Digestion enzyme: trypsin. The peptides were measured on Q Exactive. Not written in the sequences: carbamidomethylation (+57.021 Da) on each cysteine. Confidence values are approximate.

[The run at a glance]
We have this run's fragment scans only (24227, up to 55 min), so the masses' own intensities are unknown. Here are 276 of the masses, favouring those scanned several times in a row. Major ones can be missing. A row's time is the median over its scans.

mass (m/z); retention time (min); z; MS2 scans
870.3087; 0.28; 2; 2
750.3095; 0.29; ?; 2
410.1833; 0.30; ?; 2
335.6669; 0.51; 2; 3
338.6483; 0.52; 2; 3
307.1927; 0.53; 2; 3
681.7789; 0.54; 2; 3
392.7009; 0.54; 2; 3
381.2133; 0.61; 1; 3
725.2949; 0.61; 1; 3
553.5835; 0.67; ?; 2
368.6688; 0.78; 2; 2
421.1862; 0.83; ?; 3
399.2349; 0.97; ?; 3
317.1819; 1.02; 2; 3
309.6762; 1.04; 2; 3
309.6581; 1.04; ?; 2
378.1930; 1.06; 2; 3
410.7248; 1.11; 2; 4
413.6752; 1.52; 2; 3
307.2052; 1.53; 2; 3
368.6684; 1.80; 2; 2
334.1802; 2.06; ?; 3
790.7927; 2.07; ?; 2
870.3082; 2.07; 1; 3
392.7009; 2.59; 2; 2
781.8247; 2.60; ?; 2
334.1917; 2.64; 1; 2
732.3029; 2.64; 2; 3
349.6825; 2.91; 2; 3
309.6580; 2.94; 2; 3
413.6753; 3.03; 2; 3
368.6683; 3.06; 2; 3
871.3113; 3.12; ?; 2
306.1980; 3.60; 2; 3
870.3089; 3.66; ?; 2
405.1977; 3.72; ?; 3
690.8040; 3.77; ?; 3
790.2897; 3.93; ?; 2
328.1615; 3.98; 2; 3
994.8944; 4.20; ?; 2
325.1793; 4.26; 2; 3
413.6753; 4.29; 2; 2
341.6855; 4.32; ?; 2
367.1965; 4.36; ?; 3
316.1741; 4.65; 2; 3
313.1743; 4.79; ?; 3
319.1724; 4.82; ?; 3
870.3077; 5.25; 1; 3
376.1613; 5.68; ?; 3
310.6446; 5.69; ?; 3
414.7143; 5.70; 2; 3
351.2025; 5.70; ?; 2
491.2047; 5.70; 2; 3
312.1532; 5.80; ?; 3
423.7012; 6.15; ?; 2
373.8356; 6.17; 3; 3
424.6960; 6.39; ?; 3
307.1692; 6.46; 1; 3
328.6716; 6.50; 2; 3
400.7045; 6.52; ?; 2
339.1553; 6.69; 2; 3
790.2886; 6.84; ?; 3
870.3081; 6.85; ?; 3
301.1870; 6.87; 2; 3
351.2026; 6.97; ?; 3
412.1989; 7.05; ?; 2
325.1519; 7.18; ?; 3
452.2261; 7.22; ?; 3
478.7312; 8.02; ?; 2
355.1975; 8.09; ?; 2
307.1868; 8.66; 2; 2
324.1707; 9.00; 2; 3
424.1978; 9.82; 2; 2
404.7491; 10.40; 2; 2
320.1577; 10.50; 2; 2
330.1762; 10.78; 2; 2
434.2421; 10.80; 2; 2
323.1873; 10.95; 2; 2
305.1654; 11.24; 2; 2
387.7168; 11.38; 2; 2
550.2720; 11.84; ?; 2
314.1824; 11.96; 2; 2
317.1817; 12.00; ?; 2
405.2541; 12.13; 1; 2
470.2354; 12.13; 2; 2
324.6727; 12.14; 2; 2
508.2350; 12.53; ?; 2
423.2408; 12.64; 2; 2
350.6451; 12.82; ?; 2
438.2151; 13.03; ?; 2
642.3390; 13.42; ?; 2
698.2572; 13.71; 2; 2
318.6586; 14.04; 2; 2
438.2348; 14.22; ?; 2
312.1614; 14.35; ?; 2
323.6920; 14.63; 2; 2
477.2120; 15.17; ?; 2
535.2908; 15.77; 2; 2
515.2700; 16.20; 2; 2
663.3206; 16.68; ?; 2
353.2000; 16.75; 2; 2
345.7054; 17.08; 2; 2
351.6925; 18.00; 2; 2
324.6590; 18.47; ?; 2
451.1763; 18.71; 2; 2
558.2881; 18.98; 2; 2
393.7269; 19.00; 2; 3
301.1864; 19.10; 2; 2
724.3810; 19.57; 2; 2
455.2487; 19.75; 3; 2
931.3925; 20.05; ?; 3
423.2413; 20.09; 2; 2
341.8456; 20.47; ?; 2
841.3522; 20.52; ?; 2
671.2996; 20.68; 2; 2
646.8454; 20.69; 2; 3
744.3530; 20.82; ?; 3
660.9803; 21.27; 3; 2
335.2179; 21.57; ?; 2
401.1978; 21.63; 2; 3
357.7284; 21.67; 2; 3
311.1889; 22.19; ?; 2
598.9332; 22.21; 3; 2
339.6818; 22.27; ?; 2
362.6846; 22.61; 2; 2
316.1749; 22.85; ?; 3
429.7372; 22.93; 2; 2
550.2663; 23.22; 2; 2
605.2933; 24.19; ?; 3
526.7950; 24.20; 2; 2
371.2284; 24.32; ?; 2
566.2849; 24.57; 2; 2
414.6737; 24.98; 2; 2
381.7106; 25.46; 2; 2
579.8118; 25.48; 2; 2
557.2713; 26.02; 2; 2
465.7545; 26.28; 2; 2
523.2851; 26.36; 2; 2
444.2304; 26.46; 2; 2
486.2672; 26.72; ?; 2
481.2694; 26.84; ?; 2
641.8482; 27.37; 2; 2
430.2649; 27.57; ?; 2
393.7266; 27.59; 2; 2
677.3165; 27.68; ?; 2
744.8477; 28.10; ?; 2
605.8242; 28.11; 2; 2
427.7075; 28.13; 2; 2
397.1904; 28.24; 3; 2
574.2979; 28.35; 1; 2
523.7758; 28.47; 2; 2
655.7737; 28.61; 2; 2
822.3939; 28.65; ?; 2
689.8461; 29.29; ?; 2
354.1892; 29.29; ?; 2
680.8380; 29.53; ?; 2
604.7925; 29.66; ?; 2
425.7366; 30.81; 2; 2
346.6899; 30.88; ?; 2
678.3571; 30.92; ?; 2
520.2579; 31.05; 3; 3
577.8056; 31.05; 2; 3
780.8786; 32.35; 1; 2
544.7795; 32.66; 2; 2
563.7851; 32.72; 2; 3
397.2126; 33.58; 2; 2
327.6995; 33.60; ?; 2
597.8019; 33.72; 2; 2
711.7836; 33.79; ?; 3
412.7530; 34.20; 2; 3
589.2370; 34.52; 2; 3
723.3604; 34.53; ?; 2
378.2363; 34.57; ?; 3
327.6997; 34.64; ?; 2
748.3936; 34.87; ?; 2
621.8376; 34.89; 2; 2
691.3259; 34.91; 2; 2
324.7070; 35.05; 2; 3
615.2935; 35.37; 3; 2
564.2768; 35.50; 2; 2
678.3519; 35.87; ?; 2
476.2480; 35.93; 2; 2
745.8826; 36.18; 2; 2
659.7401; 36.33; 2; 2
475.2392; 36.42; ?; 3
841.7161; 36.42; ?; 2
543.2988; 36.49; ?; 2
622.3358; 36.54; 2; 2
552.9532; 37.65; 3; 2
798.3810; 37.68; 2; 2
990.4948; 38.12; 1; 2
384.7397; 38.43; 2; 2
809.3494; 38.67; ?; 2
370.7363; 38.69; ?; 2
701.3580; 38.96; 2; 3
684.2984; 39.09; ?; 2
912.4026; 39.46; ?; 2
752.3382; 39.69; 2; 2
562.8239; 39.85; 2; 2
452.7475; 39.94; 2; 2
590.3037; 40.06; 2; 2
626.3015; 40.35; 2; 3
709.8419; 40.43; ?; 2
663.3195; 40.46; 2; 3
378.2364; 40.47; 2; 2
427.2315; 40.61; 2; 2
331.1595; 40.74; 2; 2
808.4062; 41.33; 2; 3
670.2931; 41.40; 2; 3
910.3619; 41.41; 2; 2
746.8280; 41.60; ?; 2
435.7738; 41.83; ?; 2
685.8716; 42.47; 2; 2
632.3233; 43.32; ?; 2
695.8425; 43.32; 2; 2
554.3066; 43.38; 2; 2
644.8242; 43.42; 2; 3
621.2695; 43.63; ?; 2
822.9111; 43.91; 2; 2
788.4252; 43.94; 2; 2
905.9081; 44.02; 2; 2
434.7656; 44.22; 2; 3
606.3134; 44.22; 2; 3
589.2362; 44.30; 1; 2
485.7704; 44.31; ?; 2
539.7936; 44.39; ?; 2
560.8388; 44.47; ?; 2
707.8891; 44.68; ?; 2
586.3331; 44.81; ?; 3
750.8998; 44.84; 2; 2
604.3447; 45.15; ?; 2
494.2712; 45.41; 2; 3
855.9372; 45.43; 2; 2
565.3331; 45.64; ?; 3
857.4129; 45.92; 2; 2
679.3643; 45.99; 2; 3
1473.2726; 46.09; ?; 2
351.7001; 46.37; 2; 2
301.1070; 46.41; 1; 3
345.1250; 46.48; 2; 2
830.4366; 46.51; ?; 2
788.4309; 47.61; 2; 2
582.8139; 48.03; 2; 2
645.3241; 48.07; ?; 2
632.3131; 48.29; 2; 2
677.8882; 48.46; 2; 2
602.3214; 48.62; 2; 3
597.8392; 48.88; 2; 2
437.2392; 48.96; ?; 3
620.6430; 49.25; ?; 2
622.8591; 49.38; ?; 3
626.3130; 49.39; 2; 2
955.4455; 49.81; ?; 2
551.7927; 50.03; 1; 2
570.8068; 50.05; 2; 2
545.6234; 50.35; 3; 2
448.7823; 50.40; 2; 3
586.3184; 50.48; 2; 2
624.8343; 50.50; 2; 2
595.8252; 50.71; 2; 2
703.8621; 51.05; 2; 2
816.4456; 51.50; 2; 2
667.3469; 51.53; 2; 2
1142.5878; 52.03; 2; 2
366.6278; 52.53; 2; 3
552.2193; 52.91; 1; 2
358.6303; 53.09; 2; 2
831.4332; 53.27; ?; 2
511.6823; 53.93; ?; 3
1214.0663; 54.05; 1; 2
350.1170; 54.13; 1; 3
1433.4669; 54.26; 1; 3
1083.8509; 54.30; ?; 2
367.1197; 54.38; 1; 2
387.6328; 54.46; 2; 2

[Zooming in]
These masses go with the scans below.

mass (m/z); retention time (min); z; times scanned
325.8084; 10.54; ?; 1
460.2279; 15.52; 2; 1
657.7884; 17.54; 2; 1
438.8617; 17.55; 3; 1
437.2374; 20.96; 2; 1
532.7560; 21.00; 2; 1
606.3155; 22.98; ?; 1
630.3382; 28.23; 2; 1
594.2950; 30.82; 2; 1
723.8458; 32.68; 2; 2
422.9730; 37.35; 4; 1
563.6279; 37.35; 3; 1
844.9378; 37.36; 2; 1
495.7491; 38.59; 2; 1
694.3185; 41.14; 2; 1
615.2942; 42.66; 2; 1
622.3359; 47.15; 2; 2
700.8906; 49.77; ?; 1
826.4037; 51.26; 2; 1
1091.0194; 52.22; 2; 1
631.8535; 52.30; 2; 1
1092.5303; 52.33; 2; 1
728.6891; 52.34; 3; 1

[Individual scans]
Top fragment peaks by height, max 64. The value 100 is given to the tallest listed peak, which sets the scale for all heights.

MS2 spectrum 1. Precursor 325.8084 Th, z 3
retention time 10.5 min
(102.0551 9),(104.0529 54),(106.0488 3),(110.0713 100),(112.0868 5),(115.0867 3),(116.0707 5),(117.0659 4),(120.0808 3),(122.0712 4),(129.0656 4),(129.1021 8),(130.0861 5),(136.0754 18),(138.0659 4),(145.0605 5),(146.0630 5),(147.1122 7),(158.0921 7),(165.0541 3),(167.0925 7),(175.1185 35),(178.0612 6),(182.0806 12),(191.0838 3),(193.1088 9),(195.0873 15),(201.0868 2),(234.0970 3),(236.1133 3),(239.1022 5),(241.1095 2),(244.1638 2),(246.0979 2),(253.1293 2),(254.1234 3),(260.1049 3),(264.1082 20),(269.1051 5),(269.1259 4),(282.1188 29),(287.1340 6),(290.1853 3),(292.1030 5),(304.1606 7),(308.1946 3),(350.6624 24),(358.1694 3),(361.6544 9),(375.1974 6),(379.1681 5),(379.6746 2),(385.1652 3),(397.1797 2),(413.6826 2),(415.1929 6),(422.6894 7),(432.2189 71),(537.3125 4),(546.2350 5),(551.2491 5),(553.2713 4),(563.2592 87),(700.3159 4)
Likeliest peptide: MSGHMGAER
Reliability: 99%
Assignments: imm. E at 102.0551 | imm. M at 104.0529 | imm. H at 110.0713 | imm. R-17 at 112.0868 | int. SG-28 at 117.0659 | int. GA at 129.0656 | int. SG at 145.0605 | y1-17 at 158.0921 | int. GH-28 at 167.0925 | y1 at 175.1185 | a2 at 191.0838 | int. GH at 195.0873 | int. AE at 201.0868 | int. HM-28 at 241.1095 | int. MGA at 260.1049 | int. SGH-18 at 264.1082 | int. HM at 269.1051 | int. SGH at 282.1188 | y2-17 at 287.1340 | y2 at 304.1606 | y6^2+ at 350.6624 | y3-17 at 358.1694 | y3 at 375.1974 | y8-18^2+ at 413.6826 | y4-17 at 415.1929 | y8^2+ at 422.6894 | y4 at 432.2189 | y5-17 at 546.2350 | y5 at 563.2592 | y6 at 700.3159

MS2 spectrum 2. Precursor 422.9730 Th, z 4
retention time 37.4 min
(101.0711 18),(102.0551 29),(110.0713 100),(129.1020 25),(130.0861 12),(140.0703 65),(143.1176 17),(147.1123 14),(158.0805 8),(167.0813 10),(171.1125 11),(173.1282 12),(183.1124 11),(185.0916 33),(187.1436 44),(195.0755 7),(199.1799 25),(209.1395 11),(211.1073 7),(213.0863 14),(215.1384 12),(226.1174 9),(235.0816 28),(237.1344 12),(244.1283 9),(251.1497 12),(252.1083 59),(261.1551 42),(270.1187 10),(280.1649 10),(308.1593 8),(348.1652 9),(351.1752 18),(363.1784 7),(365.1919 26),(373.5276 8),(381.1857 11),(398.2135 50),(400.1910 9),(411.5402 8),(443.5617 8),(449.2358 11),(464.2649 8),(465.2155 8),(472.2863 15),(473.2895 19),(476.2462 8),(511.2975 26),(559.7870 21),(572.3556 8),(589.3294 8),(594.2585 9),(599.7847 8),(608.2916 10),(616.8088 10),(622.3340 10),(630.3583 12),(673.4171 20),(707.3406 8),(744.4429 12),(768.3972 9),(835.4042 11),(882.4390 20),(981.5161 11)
Likeliest peptide: ETLLNHVNEQIHNK
Reliability: 99%
Assignments: imm. Q at 101.0711 | a1 at 102.0551 | imm. H at 110.0713 | y1-18 at 129.1020 | y1-17 at 130.0861 | y1 at 147.1123 | b2-18 at 213.0863 | y2-17 at 244.1283 | y2 at 261.1551 | int. NHV at 351.1752 | int. LNH at 365.1919 | y9^3+ at 373.5276 | y3-17 at 381.1857 | y3 at 398.2135 | y10^3+ at 411.5402 | y11^3+ at 449.2358 | int. NHVN at 465.2155 | y4 at 511.2975 | y9^2+ at 559.7870 | y10-17^2+ at 608.2916 | y10^2+ at 616.8088 | y5-17 at 622.3340 | y6 at 768.3972 | y7 at 882.4390 | y8 at 981.5161

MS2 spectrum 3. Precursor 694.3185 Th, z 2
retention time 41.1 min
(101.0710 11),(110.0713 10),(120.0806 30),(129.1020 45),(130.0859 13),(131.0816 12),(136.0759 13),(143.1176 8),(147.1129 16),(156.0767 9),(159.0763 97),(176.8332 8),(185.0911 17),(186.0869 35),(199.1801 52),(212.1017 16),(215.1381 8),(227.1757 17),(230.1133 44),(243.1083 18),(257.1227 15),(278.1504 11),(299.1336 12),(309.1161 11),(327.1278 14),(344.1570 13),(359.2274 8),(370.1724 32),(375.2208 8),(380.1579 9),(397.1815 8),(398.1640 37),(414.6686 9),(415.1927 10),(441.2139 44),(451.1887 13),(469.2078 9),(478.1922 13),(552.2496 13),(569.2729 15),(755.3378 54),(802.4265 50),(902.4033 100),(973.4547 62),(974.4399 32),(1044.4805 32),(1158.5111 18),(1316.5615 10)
Likeliest peptide: TGANAAFGEQYMK
Reliability: 99%
Assignments: imm. Q at 101.0710 | imm. F at 120.0806 | y1-18 at 129.1020 | y1-17 at 130.0859 | a2 at 131.0816 | imm. Y at 136.0759 | y1 at 147.1129 | b2 at 159.0763 | int. AN at 186.0869 | b3-18 at 212.1017 | b3 at 230.1133 | int. GAN at 243.1083 | int. ANA at 257.1227 | y2 at 278.1504 | b4-17 at 327.1278 | b4 at 344.1570 | b5-18 at 397.1815 | b5-17 at 398.1640 | b5 at 415.1927 | y3 at 441.2139 | b6-17 at 469.2078 | int. GEQY at 478.1922 | y4-17 at 552.2496 | y4 at 569.2729 | y6 at 755.3378 | y7 at 902.4033 | y8 at 973.4547 | y9 at 1044.4805 | y10 at 1158.5111

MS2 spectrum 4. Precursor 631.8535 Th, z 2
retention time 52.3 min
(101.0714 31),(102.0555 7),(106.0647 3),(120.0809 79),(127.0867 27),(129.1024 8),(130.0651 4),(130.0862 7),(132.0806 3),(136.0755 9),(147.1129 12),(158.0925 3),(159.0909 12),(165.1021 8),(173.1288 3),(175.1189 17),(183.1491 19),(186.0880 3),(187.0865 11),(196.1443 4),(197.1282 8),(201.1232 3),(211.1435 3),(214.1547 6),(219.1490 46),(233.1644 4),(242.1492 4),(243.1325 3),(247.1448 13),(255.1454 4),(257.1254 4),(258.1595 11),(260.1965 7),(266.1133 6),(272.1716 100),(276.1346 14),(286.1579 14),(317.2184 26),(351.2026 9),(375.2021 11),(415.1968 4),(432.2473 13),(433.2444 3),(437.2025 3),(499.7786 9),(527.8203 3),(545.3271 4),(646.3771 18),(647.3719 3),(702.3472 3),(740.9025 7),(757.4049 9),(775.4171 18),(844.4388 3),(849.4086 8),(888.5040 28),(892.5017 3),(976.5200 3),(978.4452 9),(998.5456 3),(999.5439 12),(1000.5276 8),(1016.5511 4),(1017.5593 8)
Likeliest peptide: VFQLETLDGLK
Reliability: 50%
Competing matches: VFQLETLDGIK (prob. 50%)
Assignments for the leading candidate: imm. Q at 101.0714 | imm. E at 102.0555 | imm. F at 120.0809 | y1-18 at 129.1024 | y1-17 at 130.0862 | y1 at 147.1129 | int. QL-28 at 214.1547 | a2 at 219.1490 | int. QL at 242.1492 | int. LE at 243.1325 | b2 at 247.1448 | y2 at 260.1965 | int. FQ at 276.1346 | y3 at 317.2184 | b3 at 375.2021 | y4 at 432.2473 | y9-18^2+ at 499.7786 | y5 at 545.3271 | y6 at 646.3771 | y7-18 at 757.4049 | y7 at 775.4171 | y8 at 888.5040 | y9-18 at 998.5456 | y9-17 at 999.5439 | y9 at 1016.5511

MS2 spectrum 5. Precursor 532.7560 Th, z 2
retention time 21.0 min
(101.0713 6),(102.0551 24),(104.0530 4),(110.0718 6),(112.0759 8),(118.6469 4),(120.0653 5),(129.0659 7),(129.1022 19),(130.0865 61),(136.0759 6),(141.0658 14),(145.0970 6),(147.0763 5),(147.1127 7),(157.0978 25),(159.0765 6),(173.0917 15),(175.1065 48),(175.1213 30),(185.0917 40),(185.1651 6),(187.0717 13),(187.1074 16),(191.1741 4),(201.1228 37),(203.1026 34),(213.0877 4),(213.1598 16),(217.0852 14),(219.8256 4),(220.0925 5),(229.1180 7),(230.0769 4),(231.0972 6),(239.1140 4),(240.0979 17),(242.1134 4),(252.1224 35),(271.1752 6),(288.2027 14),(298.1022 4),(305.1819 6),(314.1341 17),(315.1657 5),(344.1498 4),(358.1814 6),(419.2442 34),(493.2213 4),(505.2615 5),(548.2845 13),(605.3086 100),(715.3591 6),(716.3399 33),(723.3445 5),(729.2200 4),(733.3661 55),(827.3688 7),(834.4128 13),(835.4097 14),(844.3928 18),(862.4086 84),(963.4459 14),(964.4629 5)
Likeliest peptide: TTEQGEMIR
Reliability: 99%
Assignments: imm. Q at 101.0713 | imm. E at 102.0551 | imm. M at 104.0530 | int. GE-28 at 159.0765 | a2 at 175.1065 | y1 at 175.1213 | b2-18 at 185.0917 | int. GE at 187.0717 | b2 at 203.1026 | int. TE-18 at 213.0877 | int. TE at 231.0972 | y2-17 at 271.1752 | y2 at 288.2027 | b3-18 at 314.1341 | y6-18^2+ at 358.1814 | y3 at 419.2442 | y4 at 548.2845 | y5 at 605.3086 | y6-18 at 715.3591 | y6-17 at 716.3399 | y6 at 733.3661 | y7-18 at 844.3928 | y7 at 862.4086 | y8 at 963.4459

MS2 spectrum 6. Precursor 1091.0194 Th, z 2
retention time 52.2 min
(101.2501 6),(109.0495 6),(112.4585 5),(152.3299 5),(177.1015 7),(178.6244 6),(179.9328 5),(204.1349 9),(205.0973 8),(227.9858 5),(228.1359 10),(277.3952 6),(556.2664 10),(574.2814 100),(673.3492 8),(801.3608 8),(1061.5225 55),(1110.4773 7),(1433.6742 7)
Likeliest peptide: GFVQCGVSDGLPGFSVPDASGK
Reliability: 90%
Assignments: a2 at 177.1015 | y2 at 204.1349 | b2 at 205.0973 | y6-18 at 556.2664 | y6 at 574.2814 | y7 at 673.3492 | y11 at 1061.5225 | y15 at 1433.6742

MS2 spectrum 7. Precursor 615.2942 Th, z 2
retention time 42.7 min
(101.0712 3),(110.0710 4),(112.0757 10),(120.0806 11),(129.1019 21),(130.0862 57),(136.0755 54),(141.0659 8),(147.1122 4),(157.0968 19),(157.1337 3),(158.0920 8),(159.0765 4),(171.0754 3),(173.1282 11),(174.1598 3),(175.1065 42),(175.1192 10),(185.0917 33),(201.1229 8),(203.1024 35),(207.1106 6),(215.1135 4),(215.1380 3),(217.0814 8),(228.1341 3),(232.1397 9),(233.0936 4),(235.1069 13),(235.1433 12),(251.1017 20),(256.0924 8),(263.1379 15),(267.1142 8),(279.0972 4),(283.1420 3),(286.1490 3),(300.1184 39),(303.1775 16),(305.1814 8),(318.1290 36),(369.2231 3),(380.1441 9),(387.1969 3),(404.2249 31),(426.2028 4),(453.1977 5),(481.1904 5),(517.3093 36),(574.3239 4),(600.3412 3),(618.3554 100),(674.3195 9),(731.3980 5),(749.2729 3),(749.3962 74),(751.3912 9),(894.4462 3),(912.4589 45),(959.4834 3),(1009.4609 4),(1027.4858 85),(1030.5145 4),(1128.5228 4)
Likeliest peptide: TTDYMTLTAGR
Reliability: 99%
Assignments: imm. Y at 136.0755 | y1-17 at 158.0920 | a2 at 175.1065 | y1 at 175.1192 | b2-18 at 185.0917 | b2 at 203.1024 | y2-17 at 215.1135 | int. TL at 215.1380 | int. TD at 217.0814 | y2 at 232.1397 | int. MT at 233.0936 | int. DY-28 at 251.1017 | int. DY at 279.0972 | y3-17 at 286.1490 | b3-18 at 300.1184 | y3 at 303.1775 | b3 at 318.1290 | int. TDY at 380.1441 | y4-17 at 387.1969 | y4 at 404.2249 | a4 at 453.1977 | b4 at 481.1904 | y5 at 517.3093 | y6-18 at 600.3412 | y6 at 618.3554 | y7 at 749.3962 | y8-18 at 894.4462 | y8 at 912.4589 | y9 at 1027.4858 | y10 at 1128.5228

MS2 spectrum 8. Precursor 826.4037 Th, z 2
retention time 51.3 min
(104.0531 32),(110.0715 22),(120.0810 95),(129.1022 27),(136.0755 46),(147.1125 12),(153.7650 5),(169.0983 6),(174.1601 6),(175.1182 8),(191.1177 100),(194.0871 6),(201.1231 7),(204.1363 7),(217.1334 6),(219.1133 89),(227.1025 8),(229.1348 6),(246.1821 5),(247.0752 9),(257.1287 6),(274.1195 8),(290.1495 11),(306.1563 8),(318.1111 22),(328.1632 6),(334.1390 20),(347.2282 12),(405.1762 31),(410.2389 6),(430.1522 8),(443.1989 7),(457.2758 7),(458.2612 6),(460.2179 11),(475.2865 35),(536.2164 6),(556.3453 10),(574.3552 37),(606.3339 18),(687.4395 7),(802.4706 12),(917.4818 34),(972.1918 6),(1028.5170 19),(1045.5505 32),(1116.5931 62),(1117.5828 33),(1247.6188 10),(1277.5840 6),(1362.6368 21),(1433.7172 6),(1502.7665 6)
Likeliest peptide: AFADMAQDDIVQTVK
Reliability: 99%
Assignments: imm. M at 104.0531 | imm. F at 120.0810 | y1-18 at 129.1022 | y1 at 147.1125 | a2 at 191.1177 | int. TV at 201.1231 | b2 at 219.1133 | y2 at 246.1821 | int. DM at 247.0752 | b3 at 290.1495 | int. ADM at 318.1111 | int. FAD at 334.1390 | y3 at 347.2282 | b4 at 405.1762 | y4-18 at 457.2758 | y4-17 at 458.2612 | y4 at 475.2865 | b5 at 536.2164 | y5-18 at 556.3453 | y5 at 574.3552 | y6 at 687.4395 | y7 at 802.4706 | y9-17 at 1028.5170 | y9 at 1045.5505 | y10 at 1116.5931 | y11 at 1247.6188

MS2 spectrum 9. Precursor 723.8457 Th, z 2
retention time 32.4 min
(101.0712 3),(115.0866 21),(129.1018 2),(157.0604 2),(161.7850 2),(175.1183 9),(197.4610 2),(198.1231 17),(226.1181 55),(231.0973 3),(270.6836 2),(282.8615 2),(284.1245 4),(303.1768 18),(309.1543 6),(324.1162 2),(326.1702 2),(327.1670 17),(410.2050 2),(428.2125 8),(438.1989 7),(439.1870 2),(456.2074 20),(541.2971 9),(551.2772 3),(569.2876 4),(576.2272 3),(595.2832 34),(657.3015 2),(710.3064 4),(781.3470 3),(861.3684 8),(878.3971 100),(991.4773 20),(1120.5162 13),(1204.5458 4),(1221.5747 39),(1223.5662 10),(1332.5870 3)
Likeliest peptide: PQTELPADYEQR
Reliability: 99%
Assignments: imm. Q at 101.0712 | y1 at 175.1183 | a2 at 198.1231 | b2 at 226.1181 | int. TE at 231.0973 | int. PAD at 284.1245 | y2 at 303.1768 | b3-18 at 309.1543 | b3 at 327.1670 | a4 at 428.2125 | b4-18 at 438.1989 | b4-17 at 439.1870 | b4 at 456.2074 | a5 at 541.2971 | b5-18 at 551.2772 | b5 at 569.2876 | int. PADYE at 576.2272 | y4 at 595.2832 | y5 at 710.3064 | y6 at 781.3470 | y7-17 at 861.3684 | y7 at 878.3971 | y8 at 991.4773 | y9 at 1120.5162 | y10-17 at 1204.5458 | y10 at 1221.5747 | y11-17 at 1332.5870

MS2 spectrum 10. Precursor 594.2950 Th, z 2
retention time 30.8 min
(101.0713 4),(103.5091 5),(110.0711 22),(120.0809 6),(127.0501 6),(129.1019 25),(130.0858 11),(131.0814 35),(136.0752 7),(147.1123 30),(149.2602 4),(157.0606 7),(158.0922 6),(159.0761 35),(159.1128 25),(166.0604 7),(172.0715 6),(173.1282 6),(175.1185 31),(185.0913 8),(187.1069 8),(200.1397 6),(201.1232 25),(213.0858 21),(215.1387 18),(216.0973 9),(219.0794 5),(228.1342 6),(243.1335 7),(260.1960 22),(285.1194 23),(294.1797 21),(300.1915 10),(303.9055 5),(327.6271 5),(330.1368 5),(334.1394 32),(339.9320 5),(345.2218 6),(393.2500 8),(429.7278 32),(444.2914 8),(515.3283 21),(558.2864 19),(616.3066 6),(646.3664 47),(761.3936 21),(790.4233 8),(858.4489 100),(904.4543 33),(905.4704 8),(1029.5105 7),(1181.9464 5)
Likeliest peptide: SAGNPDMAVAVR
Reliability: 99%
Assignments: a2 at 131.0814 | y1-17 at 158.0922 | b2 at 159.0761 | int. GN at 172.0715 | y1 at 175.1185 | int. PD-28 at 185.0913 | int. PD at 213.0858 | b3 at 216.0973 | b4 at 330.1368 | y3 at 345.2218 | y8^2+ at 429.7278 | y4 at 444.2914 | y5 at 515.3283 | y6 at 646.3664 | y7 at 761.3936 | y8 at 858.4489 | y10 at 1029.5105

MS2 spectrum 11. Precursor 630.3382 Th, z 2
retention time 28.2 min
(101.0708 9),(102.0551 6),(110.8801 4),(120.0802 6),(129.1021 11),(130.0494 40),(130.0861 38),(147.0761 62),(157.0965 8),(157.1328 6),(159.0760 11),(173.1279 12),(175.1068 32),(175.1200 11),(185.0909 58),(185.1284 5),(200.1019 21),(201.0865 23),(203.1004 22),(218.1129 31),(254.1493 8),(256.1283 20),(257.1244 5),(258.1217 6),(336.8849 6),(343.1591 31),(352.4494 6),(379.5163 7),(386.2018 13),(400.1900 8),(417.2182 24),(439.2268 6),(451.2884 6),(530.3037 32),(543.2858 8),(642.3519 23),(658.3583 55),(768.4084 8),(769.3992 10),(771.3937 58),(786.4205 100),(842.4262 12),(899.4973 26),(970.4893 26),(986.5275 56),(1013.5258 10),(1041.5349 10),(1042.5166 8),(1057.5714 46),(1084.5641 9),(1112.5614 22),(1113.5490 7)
Likeliest peptide: TTASIQQLNQR
Reliability: 99%
Assignments: imm. Q at 101.0708 | int. AS at 159.0760 | a2 at 175.1068 | y1 at 175.1200 | b2-18 at 185.0909 | b2 at 203.1004 | b3-18 at 256.1283 | int. QQ at 257.1244 | b4-18 at 343.1591 | y3-17 at 400.1900 | y3 at 417.2182 | y4 at 530.3037 | y5 at 658.3583 | y6-17 at 769.3992 | y6 at 786.4205 | y7 at 899.4973 | y8 at 986.5275 | y9 at 1057.5714

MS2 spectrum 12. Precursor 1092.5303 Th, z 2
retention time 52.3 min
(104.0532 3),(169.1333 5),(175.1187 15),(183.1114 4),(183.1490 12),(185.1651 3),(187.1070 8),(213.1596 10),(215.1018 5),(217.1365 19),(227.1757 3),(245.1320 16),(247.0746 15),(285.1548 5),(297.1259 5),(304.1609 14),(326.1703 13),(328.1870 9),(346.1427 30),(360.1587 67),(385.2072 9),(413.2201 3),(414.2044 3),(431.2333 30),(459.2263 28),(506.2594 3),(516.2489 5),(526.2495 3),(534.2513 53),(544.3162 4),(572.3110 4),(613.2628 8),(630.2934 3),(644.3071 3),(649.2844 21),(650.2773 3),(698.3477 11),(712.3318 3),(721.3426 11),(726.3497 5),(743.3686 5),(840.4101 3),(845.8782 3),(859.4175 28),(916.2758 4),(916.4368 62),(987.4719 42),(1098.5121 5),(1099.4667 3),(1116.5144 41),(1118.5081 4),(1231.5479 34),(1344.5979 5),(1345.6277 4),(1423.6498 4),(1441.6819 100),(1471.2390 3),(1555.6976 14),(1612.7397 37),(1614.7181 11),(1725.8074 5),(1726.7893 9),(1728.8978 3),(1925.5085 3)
Likeliest peptide: IMDVLGNPIDEAGPIDTEER
Reliability: 99%
Assignments: imm. M at 104.0532 | y1 at 175.1187 | int. VL-28 at 185.1651 | int. DV-28 at 187.1070 | int. VL at 213.1596 | int. DV at 215.1018 | a2 at 217.1365 | b2 at 245.1320 | int. MD at 247.0746 | int. LGN at 285.1548 | y2 at 304.1609 | int. PID at 326.1703 | int. DVL at 328.1870 | int. MDV at 346.1427 | b3 at 360.1587 | int. DVLG at 385.2072 | a4 at 431.2333 | b4 at 459.2263 | int. PIDEA at 526.2495 | y4 at 534.2513 | a5 at 544.3162 | b5 at 572.3110 | y5 at 649.2844 | y13-18^2+ at 712.3318 | y13^2+ at 721.3426 | b7-17 at 726.3497 | b7 at 743.3686 | y7 at 859.4175 | y8 at 916.4368 | y9 at 987.4719 | y10-18 at 1098.5121 | y10 at 1116.5144 | y11 at 1231.5479 | y13 at 1441.6819 | y15 at 1612.7397

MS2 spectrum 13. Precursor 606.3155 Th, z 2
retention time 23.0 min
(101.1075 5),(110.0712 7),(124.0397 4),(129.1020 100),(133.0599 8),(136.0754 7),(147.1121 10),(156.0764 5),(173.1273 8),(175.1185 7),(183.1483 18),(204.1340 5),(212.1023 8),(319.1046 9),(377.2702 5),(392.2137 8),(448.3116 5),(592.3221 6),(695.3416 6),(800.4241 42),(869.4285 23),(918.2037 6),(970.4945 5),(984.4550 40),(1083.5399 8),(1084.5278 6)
Likeliest peptide: KVDGGYSLTGSK
Reliability: 99%
Assignments: a1 at 101.1075 | y1-18 at 129.1020 | imm. Y at 136.0754 | y1 at 147.1121 | y4 at 392.2137 | y6 at 592.3221 | y9 at 869.4285 | y10 at 984.4550 | y11 at 1083.5399

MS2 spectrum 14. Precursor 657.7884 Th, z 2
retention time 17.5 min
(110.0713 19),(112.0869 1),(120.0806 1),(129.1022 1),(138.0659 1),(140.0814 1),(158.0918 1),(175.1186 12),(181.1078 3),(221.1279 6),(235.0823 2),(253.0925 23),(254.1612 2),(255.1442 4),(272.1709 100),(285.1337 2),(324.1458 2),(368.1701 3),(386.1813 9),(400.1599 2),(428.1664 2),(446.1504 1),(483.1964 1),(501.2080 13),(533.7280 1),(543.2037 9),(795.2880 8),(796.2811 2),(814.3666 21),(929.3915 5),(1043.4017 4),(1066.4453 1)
Likeliest peptide: TFHDPSQDDPR
Reliability: 99%
Assignments: imm. H at 110.0713 | imm. R-17 at 112.0869 | imm. F at 120.0806 | y1-17 at 158.0918 | y1 at 175.1186 | a2 at 221.1279 | int. HD at 253.0925 | y2-18 at 254.1612 | y2-17 at 255.1442 | y2 at 272.1709 | int. FH at 285.1337 | b3-18 at 368.1701 | b3 at 386.1813 | int. FHD at 400.1599 | int. SQDD at 446.1504 | b4-18 at 483.1964 | b4 at 501.2080 | y9^2+ at 533.7280 | int. PSQDD at 543.2037 | y7 at 814.3666 | y8 at 929.3915 | b9 at 1043.4017 | y9 at 1066.4453

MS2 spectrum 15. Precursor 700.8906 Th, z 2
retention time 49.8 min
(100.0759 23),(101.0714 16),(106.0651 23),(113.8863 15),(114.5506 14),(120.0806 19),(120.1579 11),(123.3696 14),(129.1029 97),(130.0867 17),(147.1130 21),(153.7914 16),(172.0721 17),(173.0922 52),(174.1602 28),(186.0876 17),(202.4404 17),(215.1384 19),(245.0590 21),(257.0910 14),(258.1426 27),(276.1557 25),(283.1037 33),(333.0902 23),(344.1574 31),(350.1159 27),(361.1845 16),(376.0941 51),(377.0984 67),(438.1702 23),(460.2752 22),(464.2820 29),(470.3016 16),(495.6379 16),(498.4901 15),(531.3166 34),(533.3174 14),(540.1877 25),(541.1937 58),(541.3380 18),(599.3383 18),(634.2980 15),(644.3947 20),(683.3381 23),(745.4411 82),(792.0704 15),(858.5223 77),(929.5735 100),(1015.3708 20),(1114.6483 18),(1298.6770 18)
Likeliest peptide: ATNGQALTLAAIEK
Reliability: 99%
Assignments: imm. Q at 101.0714 | y1-18 at 129.1029 | y1-17 at 130.0867 | y1 at 147.1130 | b2 at 173.0922 | y2-18 at 258.1426 | y2 at 276.1557 | b4 at 344.1574 | y4 at 460.2752 | y5 at 531.3166 | y6 at 644.3947 | y7 at 745.4411 | y8 at 858.5223 | y9 at 929.5735 | y11 at 1114.6483

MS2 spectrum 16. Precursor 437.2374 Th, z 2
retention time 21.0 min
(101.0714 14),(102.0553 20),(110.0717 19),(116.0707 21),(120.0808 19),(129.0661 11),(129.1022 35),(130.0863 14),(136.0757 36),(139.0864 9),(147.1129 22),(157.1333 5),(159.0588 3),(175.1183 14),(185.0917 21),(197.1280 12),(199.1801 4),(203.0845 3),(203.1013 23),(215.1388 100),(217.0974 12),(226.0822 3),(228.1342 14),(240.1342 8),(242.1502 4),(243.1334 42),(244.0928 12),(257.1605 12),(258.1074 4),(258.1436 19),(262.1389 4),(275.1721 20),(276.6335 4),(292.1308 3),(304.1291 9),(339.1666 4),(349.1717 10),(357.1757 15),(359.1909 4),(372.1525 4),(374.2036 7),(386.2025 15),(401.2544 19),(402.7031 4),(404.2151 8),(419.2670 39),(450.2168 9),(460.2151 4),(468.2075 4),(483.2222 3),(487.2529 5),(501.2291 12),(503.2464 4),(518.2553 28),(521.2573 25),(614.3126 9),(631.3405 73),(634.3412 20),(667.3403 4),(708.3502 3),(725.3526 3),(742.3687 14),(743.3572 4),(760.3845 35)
Likeliest peptide: LELNEQK
Reliability: 98%
Assignments: imm. Q at 101.0714 | imm. E at 102.0553 | y1-18 at 129.1022 | y1-17 at 130.0863 | y1 at 147.1129 | a2 at 215.1388 | int. NE-18 at 226.0822 | int. LN at 228.1342 | b2 at 243.1334 | int. NE at 244.0928 | y2-18 at 257.1605 | int. EQ at 258.1074 | y2-17 at 258.1436 | y2 at 275.1721 | int. ELN-18 at 339.1666 | int. ELN at 357.1757 | int. NEQ at 372.1525 | y3-18 at 386.2025 | y3 at 404.2151 | y4-17 at 501.2291 | y4 at 518.2553 | y5-17 at 614.3126 | y5 at 631.3405 | y6-18 at 742.3687 | y6-17 at 743.3572 | y6 at 760.3845

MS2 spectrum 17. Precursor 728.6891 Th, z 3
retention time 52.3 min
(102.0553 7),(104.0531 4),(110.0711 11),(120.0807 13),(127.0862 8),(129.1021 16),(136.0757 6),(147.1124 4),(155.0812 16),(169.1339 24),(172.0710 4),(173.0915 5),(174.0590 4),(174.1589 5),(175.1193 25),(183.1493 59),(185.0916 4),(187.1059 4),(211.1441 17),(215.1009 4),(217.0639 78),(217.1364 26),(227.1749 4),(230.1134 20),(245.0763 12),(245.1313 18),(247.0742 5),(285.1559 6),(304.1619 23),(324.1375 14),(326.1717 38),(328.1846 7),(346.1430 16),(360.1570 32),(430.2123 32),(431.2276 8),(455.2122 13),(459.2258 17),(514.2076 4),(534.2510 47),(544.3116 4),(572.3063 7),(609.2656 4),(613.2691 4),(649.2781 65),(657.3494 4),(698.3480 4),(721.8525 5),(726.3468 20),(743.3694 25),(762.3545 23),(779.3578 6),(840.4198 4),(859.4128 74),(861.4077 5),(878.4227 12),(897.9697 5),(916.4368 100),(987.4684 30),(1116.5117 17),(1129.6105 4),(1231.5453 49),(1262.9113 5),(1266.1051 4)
Same neutral mass as scan 12, at another charge and at about the same time. The peaks in common include scan 12's y2, y4, y5, y7, y8, y9, y10 and y11.
Likeliest peptide: IMDVLGNPIDEAGPIDTEER
Reliability: 99%
Assignments: imm. E at 102.0553 | imm. M at 104.0531 | int. GP-28 at 127.0862 | int. GP at 155.0812 | int. GN at 172.0710 | y1 at 175.1193 | int. PI-28 at 183.1493 | int. DV-28 at 187.1059 | int. PI at 211.1441 | int. DV at 215.1009 | a2 at 217.1364 | int. DE at 245.0763 | b2 at 245.1313 | int. MD at 247.0742 | int. LGN at 285.1559 | y2 at 304.1619 | int. PID at 326.1717 | int. DVL at 328.1846 | int. MDV at 346.1430 | b3 at 360.1570 | y7^2+ at 430.2123 | a4 at 431.2276 | int. PIDE at 455.2122 | b4 at 459.2258 | y4 at 534.2510 | a5 at 544.3116 | b5 at 572.3063 | y5 at 649.2781 | b7-17 at 726.3468 | b7 at 743.3694 | y6 at 762.3545 | b8 at 840.4198 | y7 at 859.4128 | y8 at 916.4368 | y9 at 987.4684 | y10 at 1116.5117 | y11 at 1231.5453

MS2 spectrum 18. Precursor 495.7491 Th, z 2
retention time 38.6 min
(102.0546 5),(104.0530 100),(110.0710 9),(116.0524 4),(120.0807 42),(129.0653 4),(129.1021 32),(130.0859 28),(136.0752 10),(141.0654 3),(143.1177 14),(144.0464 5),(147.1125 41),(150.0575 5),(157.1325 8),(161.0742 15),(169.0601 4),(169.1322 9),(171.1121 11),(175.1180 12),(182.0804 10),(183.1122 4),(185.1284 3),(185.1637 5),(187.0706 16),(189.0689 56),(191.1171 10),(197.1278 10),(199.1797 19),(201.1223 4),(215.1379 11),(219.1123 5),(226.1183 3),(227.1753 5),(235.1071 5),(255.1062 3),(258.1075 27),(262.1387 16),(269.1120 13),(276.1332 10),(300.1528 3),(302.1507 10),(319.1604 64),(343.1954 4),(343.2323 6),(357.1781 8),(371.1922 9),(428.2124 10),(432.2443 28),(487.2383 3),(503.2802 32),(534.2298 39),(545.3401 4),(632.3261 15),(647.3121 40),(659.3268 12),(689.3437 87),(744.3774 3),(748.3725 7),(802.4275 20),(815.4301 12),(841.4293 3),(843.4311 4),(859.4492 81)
Likeliest peptide: MGLGEAIGDK
Reliability: 99%
Assignments: imm. E at 102.0546 | imm. M at 104.0530 | y1-18 at 129.1021 | y1-17 at 130.0859 | int. GL-28 at 143.1177 | y1 at 147.1125 | int. AI-28 at 157.1325 | a2 at 161.0742 | int. GE-18 at 169.0601 | int. GL at 171.1121 | int. AI at 185.1284 | int. GE at 187.0706 | b2 at 189.0689 | int. GEA at 258.1075 | y2 at 262.1387 | int. LGE at 300.1528 | b3 at 302.1507 | y3 at 319.1604 | int. GLGE at 357.1781 | int. LGEA at 371.1922 | y4 at 432.2443 | parent-17^2+ at 487.2383 | y5 at 503.2802 | y6 at 632.3261 | y7 at 689.3437 | y8 at 802.4275 | y9 at 859.4492

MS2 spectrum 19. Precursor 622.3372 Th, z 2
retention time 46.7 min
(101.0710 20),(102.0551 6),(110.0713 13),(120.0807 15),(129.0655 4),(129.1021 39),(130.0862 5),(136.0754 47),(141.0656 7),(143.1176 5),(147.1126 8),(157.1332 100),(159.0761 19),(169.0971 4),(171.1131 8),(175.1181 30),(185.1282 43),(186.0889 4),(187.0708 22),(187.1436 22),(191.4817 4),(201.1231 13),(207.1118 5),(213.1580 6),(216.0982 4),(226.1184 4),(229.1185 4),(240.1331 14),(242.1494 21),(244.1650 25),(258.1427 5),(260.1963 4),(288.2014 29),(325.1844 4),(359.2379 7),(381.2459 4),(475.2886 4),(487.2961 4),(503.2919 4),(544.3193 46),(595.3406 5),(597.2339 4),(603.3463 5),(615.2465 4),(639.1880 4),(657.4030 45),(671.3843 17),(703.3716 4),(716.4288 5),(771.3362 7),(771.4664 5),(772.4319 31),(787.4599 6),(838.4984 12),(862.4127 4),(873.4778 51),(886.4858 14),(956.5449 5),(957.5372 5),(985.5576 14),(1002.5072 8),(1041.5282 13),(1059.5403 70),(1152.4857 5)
Likeliest peptide: ALGETDLGQALR
Reliability: 99%
Assignments: imm. Q at 101.0710 | imm. E at 102.0551 | int. LG-28 at 143.1176 | a2 at 157.1332 | int. GE-28 at 159.0761 | int. LG at 171.1131 | y1 at 175.1181 | b2 at 185.1282 | int. GQ at 186.0889 | int. GE at 187.0708 | int. DL-28 at 201.1231 | int. DL at 229.1185 | b3 at 242.1494 | y2 at 288.2014 | y3 at 359.2379 | y4 at 487.2961 | y5 at 544.3193 | y6 at 657.4030 | y7 at 772.4319 | y8 at 873.4778 | y9 at 1002.5072 | y10-18 at 1041.5282 | y10 at 1059.5403

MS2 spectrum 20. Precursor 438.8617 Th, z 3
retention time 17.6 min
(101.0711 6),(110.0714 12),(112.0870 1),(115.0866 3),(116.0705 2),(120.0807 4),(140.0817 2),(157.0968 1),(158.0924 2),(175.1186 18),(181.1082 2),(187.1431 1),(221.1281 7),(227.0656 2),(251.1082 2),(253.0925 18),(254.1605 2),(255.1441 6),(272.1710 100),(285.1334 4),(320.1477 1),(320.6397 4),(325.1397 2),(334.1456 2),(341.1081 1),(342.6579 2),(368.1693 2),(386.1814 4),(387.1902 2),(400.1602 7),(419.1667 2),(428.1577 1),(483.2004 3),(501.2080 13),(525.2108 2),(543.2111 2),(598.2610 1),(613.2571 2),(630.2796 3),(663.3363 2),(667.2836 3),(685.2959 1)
Same neutral mass as scan 14, at another charge and at about the same time. The peaks in common include scan 14's b3, b4, y1 and y2.
Likeliest peptide: TFHDPSQDDPR
Reliability: 99%
Assignments: imm. Q at 101.0711 | imm. H at 110.0714 | imm. R-17 at 112.0870 | imm. F at 120.0807 | y1-17 at 158.0924 | y1 at 175.1186 | a2 at 221.1281 | b4^2+ at 251.1082 | int. HD at 253.0925 | y2-18 at 254.1605 | y2-17 at 255.1441 | y2 at 272.1710 | int. FH at 285.1334 | b6-18^2+ at 334.1456 | b3-18 at 368.1693 | b3 at 386.1814 | int. FHD at 400.1602 | b4-18 at 483.2004 | b4 at 501.2080 | b5 at 598.2610 | y5-17 at 613.2571 | y5 at 630.2796 | b6-18 at 667.2836 | b6 at 685.2959

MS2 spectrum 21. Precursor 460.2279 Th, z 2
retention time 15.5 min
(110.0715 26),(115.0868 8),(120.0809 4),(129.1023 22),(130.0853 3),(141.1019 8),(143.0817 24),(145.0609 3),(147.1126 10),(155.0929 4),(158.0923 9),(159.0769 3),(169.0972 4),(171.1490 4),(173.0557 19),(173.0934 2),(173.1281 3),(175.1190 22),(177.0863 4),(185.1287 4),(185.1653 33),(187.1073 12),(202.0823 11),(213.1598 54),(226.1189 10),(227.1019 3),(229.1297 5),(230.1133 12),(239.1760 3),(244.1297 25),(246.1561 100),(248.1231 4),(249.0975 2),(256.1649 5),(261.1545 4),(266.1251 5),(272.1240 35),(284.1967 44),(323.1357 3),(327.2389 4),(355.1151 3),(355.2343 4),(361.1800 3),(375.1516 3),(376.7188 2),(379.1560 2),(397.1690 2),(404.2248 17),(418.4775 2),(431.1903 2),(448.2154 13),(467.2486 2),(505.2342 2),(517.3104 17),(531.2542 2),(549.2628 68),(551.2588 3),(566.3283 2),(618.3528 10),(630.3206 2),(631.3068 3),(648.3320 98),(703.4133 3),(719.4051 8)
Likeliest peptide: DGVVTSDAR
Reliability: 99%
Assignments: a2 at 145.0609 | y1-17 at 158.0923 | b2 at 173.0557 | y1 at 175.1190 | y2-17 at 229.1297 | a3 at 244.1297 | y2 at 246.1561 | int. GVV at 256.1649 | b3 at 272.1240 | y3 at 361.1800 | int. TSDA at 375.1516 | y4-17 at 431.1903 | y4 at 448.2154 | y5-18 at 531.2542 | y5 at 549.2628 | y6-18 at 630.3206 | y6-17 at 631.3068 | y6 at 648.3320

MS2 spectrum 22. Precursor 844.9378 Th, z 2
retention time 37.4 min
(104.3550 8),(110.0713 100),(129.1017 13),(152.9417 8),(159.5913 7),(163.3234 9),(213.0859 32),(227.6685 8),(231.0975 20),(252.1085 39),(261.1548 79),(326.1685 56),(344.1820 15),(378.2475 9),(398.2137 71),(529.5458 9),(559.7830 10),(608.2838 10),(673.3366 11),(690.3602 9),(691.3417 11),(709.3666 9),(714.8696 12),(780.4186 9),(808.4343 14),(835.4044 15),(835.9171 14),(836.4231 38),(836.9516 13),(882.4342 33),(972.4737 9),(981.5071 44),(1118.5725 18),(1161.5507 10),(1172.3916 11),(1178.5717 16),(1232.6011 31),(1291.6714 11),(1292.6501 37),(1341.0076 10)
Same neutral mass as scan 2, in a different charge state and at about the same time. Recurring here: that scan's y2, y3, y7, y8 and y9^2+.
Likeliest peptide: ETLLNHVNEQIHNK
Reliability: 99%
Assignments: imm. H at 110.0713 | y1-18 at 129.1017 | b2-18 at 213.0859 | b2 at 231.0975 | int. NH at 252.1085 | y2 at 261.1548 | b3-18 at 326.1685 | b3 at 344.1820 | y3 at 398.2137 | y9^2+ at 559.7830 | b6-18 at 690.3602 | b6-17 at 691.3417 | b12^2+ at 714.8696 | y13^2+ at 780.4186 | parent-17^2+ at 836.4231 | y7 at 882.4342 | y8 at 981.5071 | y9 at 1118.5725 | b10-17 at 1161.5507 | b10 at 1178.5717 | y10 at 1232.6011 | b11 at 1291.6714

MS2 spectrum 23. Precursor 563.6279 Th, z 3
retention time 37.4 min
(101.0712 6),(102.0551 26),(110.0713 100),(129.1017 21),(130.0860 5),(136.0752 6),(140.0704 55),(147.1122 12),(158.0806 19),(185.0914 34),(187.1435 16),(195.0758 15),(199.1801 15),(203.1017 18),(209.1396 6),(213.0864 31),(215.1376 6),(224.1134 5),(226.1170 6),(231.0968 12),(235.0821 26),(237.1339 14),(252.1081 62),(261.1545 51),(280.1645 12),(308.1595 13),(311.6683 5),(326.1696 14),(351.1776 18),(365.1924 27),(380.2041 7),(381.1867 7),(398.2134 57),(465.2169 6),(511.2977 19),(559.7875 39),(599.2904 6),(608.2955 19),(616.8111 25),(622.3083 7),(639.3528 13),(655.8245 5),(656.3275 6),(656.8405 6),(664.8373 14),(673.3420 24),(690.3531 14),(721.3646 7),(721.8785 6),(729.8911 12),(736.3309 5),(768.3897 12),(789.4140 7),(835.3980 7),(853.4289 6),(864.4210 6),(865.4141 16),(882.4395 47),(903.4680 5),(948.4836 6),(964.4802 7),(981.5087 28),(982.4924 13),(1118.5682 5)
Same neutral mass as scan 22, in a different charge state and at about the same time. Shared peaks include that scan's b2, y2, y3, y7, y8, y9 and y9^2+.
Likeliest peptide: ETLLNHVNEQIHNK
Reliability: 99%
Assignments: imm. Q at 101.0712 | a1 at 102.0551 | imm. H at 110.0713 | y1-18 at 129.1017 | y1-17 at 130.0860 | y1 at 147.1122 | int. TL-28 at 187.1435 | a2 at 203.1017 | int. HV-28 at 209.1396 | b2-18 at 213.0864 | int. TL at 215.1376 | int. NH-28 at 224.1134 | b2 at 231.0968 | int. HV at 237.1339 | int. NH at 252.1081 | y2 at 261.1545 | y5-17^2+ at 311.6683 | b3-18 at 326.1696 | int. NHV at 351.1776 | int. LNH at 365.1924 | y3-18 at 380.2041 | y3-17 at 381.1867 | y3 at 398.2134 | int. NHVN at 465.2169 | y4 at 511.2977 | y9^2+ at 559.7875 | y10-17^2+ at 608.2955 | y10^2+ at 616.8111 | y5 at 639.3528 | y11-17^2+ at 664.8373 | b6-18 at 690.3531 | y12^2+ at 729.8911 | y6 at 768.3897 | y7-18 at 864.4210 | y7-17 at 865.4141 | y7 at 882.4395 | b8-18 at 903.4680 | y8-17 at 964.4802 | y8 at 981.5087 | y9 at 1118.5682

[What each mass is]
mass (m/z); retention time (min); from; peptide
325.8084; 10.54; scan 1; MSGHMGAER
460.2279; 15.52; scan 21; DGVVTSDAR
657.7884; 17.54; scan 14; TFHDPSQDDPR
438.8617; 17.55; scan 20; TFHDPSQDDPR
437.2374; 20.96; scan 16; LELNEQK
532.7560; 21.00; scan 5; TTEQGEMIR
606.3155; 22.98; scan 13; KVDGGYSLTGSK
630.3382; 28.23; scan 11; TTASIQQLNQR
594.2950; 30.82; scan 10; SAGNPDMAVAVR
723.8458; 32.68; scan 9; PQTELPADYEQR
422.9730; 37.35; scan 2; ETLLNHVNEQIHNK
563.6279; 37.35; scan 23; ETLLNHVNEQIHNK
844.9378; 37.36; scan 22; ETLLNHVNEQIHNK
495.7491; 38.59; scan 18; MGLGEAIGDK
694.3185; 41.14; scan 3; TGANAAFGEQYMK
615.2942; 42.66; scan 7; TTDYMTLTAGR
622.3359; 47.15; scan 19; ALGETDLGQALR
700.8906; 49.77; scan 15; ATNGQALTLAAIEK
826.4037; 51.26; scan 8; AFADMAQDDIVQTVK
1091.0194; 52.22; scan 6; GFVQCGVSDGLPGFSVPDASGK
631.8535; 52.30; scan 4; VFQLETLDGLK (I or L uncertain)
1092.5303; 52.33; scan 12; IMDVLGNPIDEAGPIDTEER
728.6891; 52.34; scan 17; IMDVLGNPIDEAGPIDTEER